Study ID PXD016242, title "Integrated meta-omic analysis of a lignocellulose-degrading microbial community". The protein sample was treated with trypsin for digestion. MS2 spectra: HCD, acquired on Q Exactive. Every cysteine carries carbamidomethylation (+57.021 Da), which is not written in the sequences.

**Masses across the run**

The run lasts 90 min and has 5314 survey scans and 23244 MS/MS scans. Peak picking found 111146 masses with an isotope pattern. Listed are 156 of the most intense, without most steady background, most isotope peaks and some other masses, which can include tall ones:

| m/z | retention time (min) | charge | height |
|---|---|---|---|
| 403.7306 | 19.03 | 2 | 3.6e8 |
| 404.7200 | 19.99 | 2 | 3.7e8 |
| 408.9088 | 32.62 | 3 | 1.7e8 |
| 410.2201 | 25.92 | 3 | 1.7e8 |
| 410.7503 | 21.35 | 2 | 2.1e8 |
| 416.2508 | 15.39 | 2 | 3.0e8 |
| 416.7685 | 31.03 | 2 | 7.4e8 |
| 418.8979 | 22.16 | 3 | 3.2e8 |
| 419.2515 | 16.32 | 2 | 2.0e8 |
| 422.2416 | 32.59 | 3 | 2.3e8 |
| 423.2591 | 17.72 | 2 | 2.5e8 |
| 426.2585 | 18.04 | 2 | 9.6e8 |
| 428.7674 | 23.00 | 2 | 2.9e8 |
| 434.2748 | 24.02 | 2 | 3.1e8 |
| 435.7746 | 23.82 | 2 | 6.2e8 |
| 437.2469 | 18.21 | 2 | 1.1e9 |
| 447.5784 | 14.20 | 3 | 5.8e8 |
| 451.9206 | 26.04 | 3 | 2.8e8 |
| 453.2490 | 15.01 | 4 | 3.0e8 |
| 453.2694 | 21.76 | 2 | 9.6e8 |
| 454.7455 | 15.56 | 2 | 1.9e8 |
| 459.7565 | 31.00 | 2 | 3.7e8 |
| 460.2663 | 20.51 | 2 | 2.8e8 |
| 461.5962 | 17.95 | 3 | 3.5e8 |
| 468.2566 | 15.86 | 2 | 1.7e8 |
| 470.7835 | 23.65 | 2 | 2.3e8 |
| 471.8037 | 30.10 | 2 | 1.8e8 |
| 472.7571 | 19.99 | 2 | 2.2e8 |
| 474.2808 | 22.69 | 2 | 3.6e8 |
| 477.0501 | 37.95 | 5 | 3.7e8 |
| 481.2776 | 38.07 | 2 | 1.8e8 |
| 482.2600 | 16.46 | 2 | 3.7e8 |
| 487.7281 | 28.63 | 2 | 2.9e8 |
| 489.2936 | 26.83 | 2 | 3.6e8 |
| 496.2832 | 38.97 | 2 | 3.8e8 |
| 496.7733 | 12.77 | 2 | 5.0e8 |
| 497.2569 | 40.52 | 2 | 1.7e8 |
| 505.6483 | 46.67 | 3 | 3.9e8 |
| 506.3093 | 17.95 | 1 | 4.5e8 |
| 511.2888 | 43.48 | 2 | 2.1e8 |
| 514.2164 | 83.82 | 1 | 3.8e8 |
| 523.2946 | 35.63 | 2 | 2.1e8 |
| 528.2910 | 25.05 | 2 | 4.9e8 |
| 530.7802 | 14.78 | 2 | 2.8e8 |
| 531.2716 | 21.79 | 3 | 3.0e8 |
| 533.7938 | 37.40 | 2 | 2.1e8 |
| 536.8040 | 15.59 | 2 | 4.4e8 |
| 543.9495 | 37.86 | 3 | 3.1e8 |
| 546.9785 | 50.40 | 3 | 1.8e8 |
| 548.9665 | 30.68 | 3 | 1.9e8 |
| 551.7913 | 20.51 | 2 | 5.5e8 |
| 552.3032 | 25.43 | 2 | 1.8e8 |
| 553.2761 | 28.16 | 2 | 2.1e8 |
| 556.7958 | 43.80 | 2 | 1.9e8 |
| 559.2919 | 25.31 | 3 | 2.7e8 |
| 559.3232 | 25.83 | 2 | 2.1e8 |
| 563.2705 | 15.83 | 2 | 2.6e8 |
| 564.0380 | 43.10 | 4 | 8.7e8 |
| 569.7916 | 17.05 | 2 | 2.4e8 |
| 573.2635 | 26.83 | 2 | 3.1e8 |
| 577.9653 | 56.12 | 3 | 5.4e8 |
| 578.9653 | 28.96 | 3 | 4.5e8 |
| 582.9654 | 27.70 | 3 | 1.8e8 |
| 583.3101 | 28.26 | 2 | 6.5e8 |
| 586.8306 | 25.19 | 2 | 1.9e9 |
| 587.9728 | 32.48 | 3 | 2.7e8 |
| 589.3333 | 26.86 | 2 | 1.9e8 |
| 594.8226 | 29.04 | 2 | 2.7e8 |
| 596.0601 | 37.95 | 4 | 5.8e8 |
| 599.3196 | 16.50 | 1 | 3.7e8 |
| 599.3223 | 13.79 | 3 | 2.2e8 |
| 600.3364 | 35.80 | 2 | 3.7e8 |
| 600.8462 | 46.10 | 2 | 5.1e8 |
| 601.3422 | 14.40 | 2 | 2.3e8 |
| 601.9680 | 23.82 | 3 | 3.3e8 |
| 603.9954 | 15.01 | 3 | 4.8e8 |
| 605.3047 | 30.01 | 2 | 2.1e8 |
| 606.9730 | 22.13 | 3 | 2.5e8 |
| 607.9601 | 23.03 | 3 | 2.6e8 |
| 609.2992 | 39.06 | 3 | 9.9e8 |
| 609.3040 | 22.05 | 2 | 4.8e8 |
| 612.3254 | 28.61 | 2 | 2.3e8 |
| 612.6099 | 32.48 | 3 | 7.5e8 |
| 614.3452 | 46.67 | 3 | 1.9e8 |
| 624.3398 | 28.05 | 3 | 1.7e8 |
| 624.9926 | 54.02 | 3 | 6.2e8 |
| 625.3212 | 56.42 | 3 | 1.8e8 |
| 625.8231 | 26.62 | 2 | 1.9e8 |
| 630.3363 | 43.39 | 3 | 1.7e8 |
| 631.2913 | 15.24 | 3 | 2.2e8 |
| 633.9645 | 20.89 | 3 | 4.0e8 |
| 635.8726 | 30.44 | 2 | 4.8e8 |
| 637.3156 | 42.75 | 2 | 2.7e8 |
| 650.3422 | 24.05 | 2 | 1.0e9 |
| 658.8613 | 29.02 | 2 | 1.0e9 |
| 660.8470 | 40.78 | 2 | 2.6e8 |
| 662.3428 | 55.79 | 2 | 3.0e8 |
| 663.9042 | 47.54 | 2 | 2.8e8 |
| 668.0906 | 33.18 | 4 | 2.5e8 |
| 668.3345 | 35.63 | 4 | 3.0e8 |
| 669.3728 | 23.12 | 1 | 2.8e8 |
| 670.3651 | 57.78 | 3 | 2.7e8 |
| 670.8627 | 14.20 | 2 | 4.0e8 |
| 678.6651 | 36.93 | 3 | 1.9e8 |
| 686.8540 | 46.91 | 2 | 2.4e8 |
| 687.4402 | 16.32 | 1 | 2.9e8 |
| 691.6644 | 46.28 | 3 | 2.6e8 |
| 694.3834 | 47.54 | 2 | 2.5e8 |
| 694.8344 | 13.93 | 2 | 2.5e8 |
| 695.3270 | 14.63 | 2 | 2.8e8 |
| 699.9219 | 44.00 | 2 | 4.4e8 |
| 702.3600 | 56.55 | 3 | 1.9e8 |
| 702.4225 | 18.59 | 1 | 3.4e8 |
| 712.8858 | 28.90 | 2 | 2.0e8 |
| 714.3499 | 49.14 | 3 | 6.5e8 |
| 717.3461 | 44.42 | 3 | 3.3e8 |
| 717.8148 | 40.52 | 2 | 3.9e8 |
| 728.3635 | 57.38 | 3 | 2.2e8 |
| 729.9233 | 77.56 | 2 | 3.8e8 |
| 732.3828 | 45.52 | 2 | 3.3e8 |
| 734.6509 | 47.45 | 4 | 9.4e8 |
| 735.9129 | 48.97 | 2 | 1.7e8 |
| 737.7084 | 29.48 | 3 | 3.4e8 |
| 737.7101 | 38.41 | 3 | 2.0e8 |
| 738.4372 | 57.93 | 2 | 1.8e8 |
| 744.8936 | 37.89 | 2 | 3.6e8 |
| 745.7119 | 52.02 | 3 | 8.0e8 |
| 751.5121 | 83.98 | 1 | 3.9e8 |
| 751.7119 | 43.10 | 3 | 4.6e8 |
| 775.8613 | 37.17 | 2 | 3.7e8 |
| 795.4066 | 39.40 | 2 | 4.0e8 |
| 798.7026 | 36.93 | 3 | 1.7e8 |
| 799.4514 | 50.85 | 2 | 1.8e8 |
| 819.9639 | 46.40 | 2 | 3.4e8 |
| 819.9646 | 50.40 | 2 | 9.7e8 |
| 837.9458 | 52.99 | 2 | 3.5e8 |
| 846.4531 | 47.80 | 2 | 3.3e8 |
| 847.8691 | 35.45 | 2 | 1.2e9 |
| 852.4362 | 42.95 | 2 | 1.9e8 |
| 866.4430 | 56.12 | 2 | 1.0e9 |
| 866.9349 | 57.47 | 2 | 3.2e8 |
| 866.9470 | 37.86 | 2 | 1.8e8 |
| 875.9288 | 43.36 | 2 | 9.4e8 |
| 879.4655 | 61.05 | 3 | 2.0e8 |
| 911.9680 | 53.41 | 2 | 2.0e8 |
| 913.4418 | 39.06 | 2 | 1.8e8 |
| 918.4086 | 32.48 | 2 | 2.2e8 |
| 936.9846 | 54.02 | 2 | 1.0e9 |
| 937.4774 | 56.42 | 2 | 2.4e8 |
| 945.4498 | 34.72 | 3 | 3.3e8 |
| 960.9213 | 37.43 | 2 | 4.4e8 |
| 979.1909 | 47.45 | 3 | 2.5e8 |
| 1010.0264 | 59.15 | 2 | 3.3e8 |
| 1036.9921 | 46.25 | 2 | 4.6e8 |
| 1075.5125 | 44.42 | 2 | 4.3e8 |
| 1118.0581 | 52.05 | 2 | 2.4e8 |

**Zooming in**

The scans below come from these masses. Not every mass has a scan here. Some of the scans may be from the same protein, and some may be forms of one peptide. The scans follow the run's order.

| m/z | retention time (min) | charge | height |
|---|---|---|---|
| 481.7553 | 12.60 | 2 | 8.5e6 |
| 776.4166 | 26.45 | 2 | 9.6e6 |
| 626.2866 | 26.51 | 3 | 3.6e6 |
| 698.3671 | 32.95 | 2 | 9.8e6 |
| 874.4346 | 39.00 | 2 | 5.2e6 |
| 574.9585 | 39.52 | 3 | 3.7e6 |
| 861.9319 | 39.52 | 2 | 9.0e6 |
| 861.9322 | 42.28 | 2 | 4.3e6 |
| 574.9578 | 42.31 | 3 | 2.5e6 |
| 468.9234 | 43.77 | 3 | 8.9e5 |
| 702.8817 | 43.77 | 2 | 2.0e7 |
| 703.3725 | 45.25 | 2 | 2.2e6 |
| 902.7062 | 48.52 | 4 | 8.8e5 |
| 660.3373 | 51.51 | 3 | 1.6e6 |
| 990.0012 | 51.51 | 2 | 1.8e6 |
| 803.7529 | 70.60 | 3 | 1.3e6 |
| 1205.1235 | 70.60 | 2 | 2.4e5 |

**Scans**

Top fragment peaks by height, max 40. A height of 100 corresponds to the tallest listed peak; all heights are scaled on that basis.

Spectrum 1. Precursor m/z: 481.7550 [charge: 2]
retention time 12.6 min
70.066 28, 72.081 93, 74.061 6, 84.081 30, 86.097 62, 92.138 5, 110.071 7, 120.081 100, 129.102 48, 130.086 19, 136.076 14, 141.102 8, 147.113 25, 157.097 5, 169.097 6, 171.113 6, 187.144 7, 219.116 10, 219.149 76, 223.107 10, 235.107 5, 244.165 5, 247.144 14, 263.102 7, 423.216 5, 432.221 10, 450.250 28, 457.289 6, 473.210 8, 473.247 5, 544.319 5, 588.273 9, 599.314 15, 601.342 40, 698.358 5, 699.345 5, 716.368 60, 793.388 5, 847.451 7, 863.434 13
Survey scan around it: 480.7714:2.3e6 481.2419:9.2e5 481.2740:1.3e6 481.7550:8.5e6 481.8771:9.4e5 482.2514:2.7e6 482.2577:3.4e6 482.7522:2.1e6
Top candidate: VFDGSGRPK
Posterior probability: 99%
Also possible: none found
Identified fragments: 147.113: y1, 244.165: y2, 457.289: y4, 544.319: y5, 601.342: y6, 716.368: y7, 863.434: y8, 432.221: y8(2+), 247.144: b2, 129.102: y1-H2O, 130.086: y1-NH3, 698.358: y7-H2O, 699.345: y7-NH3, 423.216: y8-H2O(2+), 219.149: a2, 473.247: precursor-NH3(2+), 235.107: internal FD-CO, 263.102: internal FD, 70.066: immonium P, 72.081: immonium V, 84.081: immonium K-NH3, 120.081: immonium F

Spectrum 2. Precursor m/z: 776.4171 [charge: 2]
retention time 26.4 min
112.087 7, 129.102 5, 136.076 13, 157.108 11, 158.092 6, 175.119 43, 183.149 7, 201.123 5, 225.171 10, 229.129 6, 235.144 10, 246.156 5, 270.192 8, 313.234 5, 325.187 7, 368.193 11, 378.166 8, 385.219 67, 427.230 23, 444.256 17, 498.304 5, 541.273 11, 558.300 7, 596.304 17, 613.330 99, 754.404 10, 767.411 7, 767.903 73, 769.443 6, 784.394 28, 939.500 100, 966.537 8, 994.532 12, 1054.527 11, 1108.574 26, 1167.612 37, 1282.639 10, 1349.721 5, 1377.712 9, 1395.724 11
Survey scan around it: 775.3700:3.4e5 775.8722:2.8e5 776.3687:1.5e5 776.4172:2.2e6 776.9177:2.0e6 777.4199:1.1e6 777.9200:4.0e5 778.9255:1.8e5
Top candidate: not identified

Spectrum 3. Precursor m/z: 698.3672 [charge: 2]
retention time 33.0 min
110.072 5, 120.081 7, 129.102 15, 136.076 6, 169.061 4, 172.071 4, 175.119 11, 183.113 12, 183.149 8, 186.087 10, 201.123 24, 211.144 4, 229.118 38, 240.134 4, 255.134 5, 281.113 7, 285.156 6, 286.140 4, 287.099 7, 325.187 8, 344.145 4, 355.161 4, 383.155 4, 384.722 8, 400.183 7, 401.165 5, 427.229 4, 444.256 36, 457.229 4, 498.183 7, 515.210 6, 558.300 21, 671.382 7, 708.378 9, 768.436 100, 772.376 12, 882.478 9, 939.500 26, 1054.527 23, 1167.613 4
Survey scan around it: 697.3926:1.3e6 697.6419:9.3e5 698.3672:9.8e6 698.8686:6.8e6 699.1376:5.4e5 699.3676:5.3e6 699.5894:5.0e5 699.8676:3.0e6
Top candidate: unassigned

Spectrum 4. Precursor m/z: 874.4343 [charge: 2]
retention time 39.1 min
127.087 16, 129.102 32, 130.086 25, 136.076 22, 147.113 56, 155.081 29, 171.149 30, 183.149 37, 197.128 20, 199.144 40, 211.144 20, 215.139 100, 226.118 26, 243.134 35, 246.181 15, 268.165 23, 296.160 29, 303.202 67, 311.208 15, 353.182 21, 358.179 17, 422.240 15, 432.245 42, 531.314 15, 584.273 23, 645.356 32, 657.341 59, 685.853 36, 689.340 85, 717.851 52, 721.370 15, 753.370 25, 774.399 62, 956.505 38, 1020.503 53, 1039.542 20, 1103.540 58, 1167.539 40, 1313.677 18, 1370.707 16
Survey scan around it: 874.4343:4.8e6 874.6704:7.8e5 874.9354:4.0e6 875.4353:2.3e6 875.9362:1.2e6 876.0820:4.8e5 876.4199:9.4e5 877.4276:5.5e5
Top candidate: EIAGPLM[+15.9949]M[+15.9949]VENVEGVK
Posterior probability: 99%
Also possible: none found
Identified fragments: 147.113: y1, 246.181: y2, 303.202: y3, 432.245: y4, 531.314: y5, 645.356: y6, 774.399: y7, 1020.503: y9, 1167.539: y10, 584.273: y10(2+), 689.340: y12(2+), 717.851: y13(2+), 753.370: y14(2+), 243.134: b2, 129.102: y1-H2O, 130.086: y1-NH3, 956.505: y9-CH4SO, 1103.540: y10-CH4SO, 1313.677: y12-CH4SO, 657.341: y12-CH4SO(2+), 1370.707: y13-CH4SO, 685.853: y13-CH4SO(2+), 721.370: y14-CH4SO(2+), 296.160: b3-H2O, 353.182: b4-H2O, 215.139: a2, 127.087: internal GP-CO, 155.081: internal GP, 183.149: internal PL-CO, 211.144: internal PL, 226.118: internal AGP, 268.165: internal GPL, 358.179: internal PLM[+15.9949]

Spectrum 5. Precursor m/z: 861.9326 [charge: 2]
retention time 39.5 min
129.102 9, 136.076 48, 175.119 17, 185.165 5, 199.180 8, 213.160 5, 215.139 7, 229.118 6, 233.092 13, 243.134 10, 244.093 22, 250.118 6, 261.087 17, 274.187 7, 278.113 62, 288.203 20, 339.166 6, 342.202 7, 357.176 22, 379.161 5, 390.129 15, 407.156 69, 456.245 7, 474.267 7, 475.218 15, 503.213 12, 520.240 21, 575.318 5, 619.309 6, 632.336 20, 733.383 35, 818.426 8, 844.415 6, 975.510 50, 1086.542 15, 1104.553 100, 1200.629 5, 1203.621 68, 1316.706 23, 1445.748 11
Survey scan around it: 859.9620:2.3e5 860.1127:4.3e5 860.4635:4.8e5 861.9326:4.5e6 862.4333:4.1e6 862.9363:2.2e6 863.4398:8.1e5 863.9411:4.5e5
Top candidate: YNELVEIETASGEIR
Posterior probability: 99%
Also possible: none found
Identified fragments: 175.119: y1, 288.203: y2, 474.267: y4, 632.336: y6, 733.383: y7, 975.510: y9, 1104.553: y10, 1203.621: y11, 1316.706: y12, 1445.748: y13, 278.113: b2, 407.156: b3, 520.240: b4, 619.309: b5, 1086.542: y10-H2O, 261.087: b2-NH3, 390.129: b3-NH3, 503.213: b4-NH3, 844.415: b7-NH3, 250.118: a2, 379.161: a3, 185.165: internal LV-CO, 213.160: internal LV, 215.139: internal EL-CO, 229.118: internal VE, 243.134: internal EL, 244.093: internal NE, 339.166: internal NEL-H2O, 342.202: internal ELV, 357.176: internal NEL, 456.245: internal NELV, 136.076: immonium Y

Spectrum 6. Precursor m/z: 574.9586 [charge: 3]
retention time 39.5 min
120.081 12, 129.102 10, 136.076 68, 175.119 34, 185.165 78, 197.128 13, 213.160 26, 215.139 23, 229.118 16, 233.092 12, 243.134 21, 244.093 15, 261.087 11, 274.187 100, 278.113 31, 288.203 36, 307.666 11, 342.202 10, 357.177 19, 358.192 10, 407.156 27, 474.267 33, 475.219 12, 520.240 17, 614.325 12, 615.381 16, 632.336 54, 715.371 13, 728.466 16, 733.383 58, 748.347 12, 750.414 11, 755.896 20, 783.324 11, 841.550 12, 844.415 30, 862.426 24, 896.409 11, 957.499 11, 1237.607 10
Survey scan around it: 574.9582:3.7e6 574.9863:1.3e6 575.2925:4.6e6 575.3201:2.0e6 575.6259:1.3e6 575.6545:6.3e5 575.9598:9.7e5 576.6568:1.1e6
The same neutral mass as scan 5, at another charge and at about the same time. The peaks in common include that scan's b2, b3, b4, y1, y2, y4, y6 and y7.
Top candidate: YNELVEIETASGEIR
Posterior probability: 99%
Also possible: none found
Identified fragments: 175.119: y1, 288.203: y2, 474.267: y4, 632.336: y6, 733.383: y7, 862.426: y8, 278.113: b2, 407.156: b3, 520.240: b4, 748.347: b6, 614.325: y6-H2O, 307.666: y6-H2O(2+), 715.371: y7-H2O, 358.192: y7-H2O(2+), 957.499: y9-H2O, 261.087: b2-NH3, 844.415: b7-NH3, 185.165: internal LV-CO, 213.160: internal LV, 215.139: internal EL-CO, 229.118: internal VE, 243.134: internal EL, 244.093: internal NE, 342.202: internal ELV, 357.177: internal NEL, 136.076: immonium Y

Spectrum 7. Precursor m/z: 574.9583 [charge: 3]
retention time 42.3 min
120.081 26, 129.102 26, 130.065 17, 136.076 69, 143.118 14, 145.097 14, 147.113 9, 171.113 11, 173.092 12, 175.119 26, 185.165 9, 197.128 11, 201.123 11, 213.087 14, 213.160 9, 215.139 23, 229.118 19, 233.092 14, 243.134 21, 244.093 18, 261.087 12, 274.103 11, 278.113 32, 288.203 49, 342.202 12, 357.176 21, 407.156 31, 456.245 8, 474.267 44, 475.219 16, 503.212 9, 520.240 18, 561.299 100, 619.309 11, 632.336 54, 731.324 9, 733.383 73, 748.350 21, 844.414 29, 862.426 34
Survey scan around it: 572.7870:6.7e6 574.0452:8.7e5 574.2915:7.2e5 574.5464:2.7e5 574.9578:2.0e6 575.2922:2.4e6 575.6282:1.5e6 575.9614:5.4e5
Same precursor as scan 6, but 3 min later. The peaks in common include that scan's b4, b6, y1, y2, y4, y6, y7 and y8.
Top candidate: YNELVEIETASGEIR
Posterior probability: 99%
Also possible: none found
Identified fragments: 175.119: y1, 288.203: y2, 474.267: y4, 561.299: y5, 632.336: y6, 733.383: y7, 862.426: y8, 278.113: b2, 407.156: b3, 520.240: b4, 619.309: b5, 748.350: b6, 261.087: b2-NH3, 503.212: b4-NH3, 731.324: b6-NH3, 844.414: b7-NH3, 145.097: internal TA-CO, 173.092: internal TA, 185.165: internal LV-CO, 201.123: internal VE-CO, 213.160: internal LV, 215.139: internal EL-CO, 229.118: internal VE, 243.134: internal EL, 244.093: internal NE, 274.103: internal SGE, 342.202: internal ELV, 357.176: internal NEL, 456.245: internal NELV, 136.076: immonium Y

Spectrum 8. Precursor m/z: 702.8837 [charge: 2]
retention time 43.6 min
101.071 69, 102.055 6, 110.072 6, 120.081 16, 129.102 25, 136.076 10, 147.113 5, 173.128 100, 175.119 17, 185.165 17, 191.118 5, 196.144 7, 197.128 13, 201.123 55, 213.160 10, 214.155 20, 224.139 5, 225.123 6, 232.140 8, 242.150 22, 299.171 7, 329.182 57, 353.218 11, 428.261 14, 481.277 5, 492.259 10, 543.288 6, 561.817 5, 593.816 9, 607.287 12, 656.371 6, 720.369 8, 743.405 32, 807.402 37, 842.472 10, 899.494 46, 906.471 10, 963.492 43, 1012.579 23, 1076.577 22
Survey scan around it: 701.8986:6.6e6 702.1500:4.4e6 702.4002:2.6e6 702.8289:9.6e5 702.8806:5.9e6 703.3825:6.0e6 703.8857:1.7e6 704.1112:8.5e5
Top candidate: SIQLGVSIDM[+15.9949]LGR
Posterior probability: 99%
Also possible: none found
Identified fragments: 175.119: y1, 232.140: y2, 492.259: y4, 607.287: y5, 720.369: y6, 807.402: y7, 906.471: y8, 963.492: y9, 1076.577: y10, 201.123: b2, 329.182: b3, 428.261: y4-CH4SO, 543.288: y5-CH4SO, 656.371: y6-CH4SO, 743.405: y7-CH4SO, 842.472: y8-CH4SO, 899.494: y9-CH4SO, 1012.579: y10-CH4SO, 593.816: y11-H2O(2+), 481.277: b5-H2O, 173.128: a2, 214.155: internal IQ-CO, 242.150: internal IQ, 299.171: internal QLG, 101.071: immonium Q

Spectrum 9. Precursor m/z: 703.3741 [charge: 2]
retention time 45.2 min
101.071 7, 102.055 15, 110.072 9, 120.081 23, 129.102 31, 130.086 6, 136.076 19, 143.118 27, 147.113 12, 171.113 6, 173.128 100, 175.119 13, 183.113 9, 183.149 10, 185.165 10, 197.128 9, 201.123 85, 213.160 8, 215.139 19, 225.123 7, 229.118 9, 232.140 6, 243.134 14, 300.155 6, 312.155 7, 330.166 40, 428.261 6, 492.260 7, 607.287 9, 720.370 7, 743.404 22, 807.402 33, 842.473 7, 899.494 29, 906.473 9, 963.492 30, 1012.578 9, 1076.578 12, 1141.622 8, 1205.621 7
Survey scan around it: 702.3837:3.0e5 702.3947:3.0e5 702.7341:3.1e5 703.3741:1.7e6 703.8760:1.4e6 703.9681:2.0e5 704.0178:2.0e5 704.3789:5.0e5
Relative to scan 8, the neutral mass is about 0.98 Da heavier. Recurring here: scan 8's y2, y4, y5, y6, y7, y8, y9 and y10. Shifted by that mass: that scan's b3 to 330.166.
Top candidate: SIQ[+0.9840]LGVSIDM[+15.9949]LGR
Posterior probability: 99%
Also possible: none found
Identified fragments: 175.119: y1, 232.140: y2, 492.260: y4, 607.287: y5, 720.370: y6, 807.402: y7, 906.473: y8, 963.492: y9, 1076.578: y10, 1205.621: y11, 201.123: b2, 330.166: b3, 428.261: y4-CH4SO, 743.404: y7-CH4SO, 842.473: y8-CH4SO, 899.494: y9-CH4SO, 1012.578: y10-CH4SO, 1141.622: y11-CH4SO, 183.113: b2-H2O, 312.155: b3-H2O, 173.128: a2, 143.118: internal LG-CO, 171.113: internal LG, 215.139: internal IQ[+0.9840]-CO, 229.118: internal ID, 243.134: internal IQ[+0.9840], 300.155: internal Q[+0.9840]LG

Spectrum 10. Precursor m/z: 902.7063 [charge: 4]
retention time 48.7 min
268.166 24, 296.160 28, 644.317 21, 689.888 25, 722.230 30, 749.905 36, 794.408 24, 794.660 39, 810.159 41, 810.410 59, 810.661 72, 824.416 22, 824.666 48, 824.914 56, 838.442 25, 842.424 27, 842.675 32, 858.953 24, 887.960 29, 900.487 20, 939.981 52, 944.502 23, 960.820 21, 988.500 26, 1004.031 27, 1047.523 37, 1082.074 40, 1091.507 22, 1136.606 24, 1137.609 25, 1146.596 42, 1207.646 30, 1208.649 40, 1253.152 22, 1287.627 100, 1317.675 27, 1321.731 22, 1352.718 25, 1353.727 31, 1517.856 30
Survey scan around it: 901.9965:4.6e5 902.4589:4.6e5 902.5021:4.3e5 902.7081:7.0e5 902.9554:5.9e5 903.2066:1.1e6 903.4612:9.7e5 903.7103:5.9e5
Top candidate: EIAGPLM[+15.9949]M[+15.9949]VENVEGVKYNELVEIETASGEIRR
Posterior probability: 90%
Also possible: none found
Identified fragments: 939.981: y16(2+), 1004.031: y17(2+), 1082.074: y19(2+), 1146.596: y20(2+), 1253.152: y22(2+), 1317.675: y23(2+), 960.820: y25(3+), 1047.523: y27(3+), 824.416: y29(4+), 296.160: b3-H2O, 268.166: internal GPL, 824.666: y29(4+) isotope, 824.914: y29(4+) 2nd isotope

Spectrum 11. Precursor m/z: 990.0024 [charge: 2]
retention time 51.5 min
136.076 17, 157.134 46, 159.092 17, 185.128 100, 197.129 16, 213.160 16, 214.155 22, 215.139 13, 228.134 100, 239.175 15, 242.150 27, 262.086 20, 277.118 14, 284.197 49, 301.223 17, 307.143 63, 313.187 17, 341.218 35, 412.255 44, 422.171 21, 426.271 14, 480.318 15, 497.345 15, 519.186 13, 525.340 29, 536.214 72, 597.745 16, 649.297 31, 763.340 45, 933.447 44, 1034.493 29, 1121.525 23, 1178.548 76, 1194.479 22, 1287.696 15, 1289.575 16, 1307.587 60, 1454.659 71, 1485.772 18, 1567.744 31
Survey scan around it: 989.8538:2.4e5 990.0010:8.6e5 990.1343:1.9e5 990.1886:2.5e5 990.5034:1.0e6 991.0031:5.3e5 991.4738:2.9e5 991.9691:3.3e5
Top candidate: ALVQLFEGSTGLNINDCK
Posterior probability: 99%
Also possible: none found
Identified fragments: 307.143: y2, 422.171: y3, 536.214: y4, 649.297: y5, 763.340: y6, 933.447: y8, 1034.493: y9, 1121.525: y10, 1178.548: y11, 1307.587: y12, 1454.659: y13, 1567.744: y14, 185.128: b2, 284.197: b3, 412.255: b4, 525.340: b5, 519.186: y4-NH3, 1289.575: y12-H2O, 157.134: a2, 497.345: a5, 213.160: internal LV, 214.155: internal QL-CO, 228.134: internal VQ, 242.150: internal QL, 277.118: internal FE, 341.218: internal LVQ

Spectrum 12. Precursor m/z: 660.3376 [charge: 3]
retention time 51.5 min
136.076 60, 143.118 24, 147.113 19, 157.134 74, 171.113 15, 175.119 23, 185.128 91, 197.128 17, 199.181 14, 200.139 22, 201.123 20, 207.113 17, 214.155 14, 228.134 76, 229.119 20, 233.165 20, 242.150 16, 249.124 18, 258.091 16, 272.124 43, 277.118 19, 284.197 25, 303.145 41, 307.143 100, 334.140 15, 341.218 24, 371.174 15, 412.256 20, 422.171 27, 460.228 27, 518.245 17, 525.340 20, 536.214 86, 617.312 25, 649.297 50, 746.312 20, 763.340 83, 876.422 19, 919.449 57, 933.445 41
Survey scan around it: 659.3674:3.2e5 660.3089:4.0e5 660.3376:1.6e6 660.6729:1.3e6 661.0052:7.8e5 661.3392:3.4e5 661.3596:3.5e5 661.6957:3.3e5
Same neutral mass as scan 11, at another charge and at about the same time. Recurring here: scan 11's b4, b5, y2, y3, y4, y5, y6 and y8.
Top candidate: ALVQLFEGSTGLNINDCK
Posterior probability: 99%
Also possible: none found
Identified fragments: 147.113: y1, 307.143: y2, 422.171: y3, 536.214: y4, 649.297: y5, 763.340: y6, 876.422: y7, 933.445: y8, 185.128: b2, 284.197: b3, 412.256: b4, 525.340: b5, 746.312: y6-NH3, 157.134: a2, 143.118: internal GL-CO, 171.113: internal GL, 200.139: internal VQ-CO, 214.155: internal QL-CO, 228.134: internal VQ, 242.150: internal QL, 249.124: internal FE-CO, 277.118: internal FE, 334.140: internal FEG, 341.218: internal LVQ

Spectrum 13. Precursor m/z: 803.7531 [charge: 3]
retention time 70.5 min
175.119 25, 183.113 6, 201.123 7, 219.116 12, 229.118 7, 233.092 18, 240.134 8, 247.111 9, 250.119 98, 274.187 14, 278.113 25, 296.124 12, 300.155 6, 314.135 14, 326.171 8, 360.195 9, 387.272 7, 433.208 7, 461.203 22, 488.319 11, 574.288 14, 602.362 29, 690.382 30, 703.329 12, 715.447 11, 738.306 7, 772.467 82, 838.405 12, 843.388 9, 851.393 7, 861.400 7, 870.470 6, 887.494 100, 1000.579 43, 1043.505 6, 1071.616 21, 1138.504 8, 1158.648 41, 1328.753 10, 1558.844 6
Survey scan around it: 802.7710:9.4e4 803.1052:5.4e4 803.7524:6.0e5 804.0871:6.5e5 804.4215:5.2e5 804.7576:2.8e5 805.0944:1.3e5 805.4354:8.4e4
Top candidate: NYPSEFIQTGISAIDGLNTLVR isolated at M+1
Posterior probability: 85%
Also possible: none found
Identified fragments: 175.119: y1, 274.187: y2, 387.272: y3, 488.319: y4, 602.362: y5, 715.447: y6, 772.467: y7, 887.494: y8, 1000.579: y9, 1071.616: y10, 1158.648: y11, 1328.753: y13, 278.113: b2, 738.306: b6, 851.393: b7, 870.470: y8-NH3, 250.119: a2, 183.113: internal IS-H2O, 201.123: internal IS, 229.118: internal ID, 296.124: internal PSE-H2O, 300.155: internal AID, 314.135: internal PSE, 461.203: internal PSEF, 574.288: internal PSEFI

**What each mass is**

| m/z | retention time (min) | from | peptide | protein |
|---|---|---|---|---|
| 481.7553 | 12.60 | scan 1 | VFDGSGRPK | atpB |
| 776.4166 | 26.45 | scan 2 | unassigned | - |
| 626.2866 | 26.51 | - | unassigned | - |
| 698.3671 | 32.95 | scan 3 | unassigned | - |
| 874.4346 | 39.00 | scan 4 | EIAGPLM[+15.9949]M[+15.9949]VENVEGVK | atpB |
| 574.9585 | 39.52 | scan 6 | YNELVEIETASGEIR | atpB |
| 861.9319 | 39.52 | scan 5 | YNELVEIETASGEIR | atpB |
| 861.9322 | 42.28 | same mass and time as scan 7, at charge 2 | YNELVEIETASGEIR | atpB |
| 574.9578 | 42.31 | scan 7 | YNELVEIETASGEIR | atpB |
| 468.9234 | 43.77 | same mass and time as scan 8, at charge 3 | SIQLGVSIDM[+15.9949]LGR | atpB |
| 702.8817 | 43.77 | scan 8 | SIQLGVSIDM[+15.9949]LGR | atpB |
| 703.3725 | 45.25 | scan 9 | SIQ[+0.9840]LGVSIDM[+15.9949]LGR | atpB |
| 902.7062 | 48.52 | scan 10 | EIAGPLM[+15.9949]M[+15.9949]VENVEGVKYNELVEIETASGEIRR | atpB |
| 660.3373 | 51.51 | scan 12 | ALVQLFEGSTGLNINDCK | atpB |
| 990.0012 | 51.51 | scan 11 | ALVQLFEGSTGLNINDCK | atpB |
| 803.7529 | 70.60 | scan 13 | NYPSEFIQTGISAIDGLNTLVR isolated at M+1 | atpB |
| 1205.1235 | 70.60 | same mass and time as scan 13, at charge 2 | NYPSEFIQTGISAIDGLNTLVR isolated at M+1 | atpB |

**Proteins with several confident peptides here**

- Scans 1, 4, 5, 6, 7, 8, 9, 10, 11 and 12: 6 peptides of V-type ATP synthase beta chain (atpB, F4LR49, Tepidanaerobacter acetatoxydans). These scans cover residues 10-41, 52-69 and 76-97 of its 460 residues.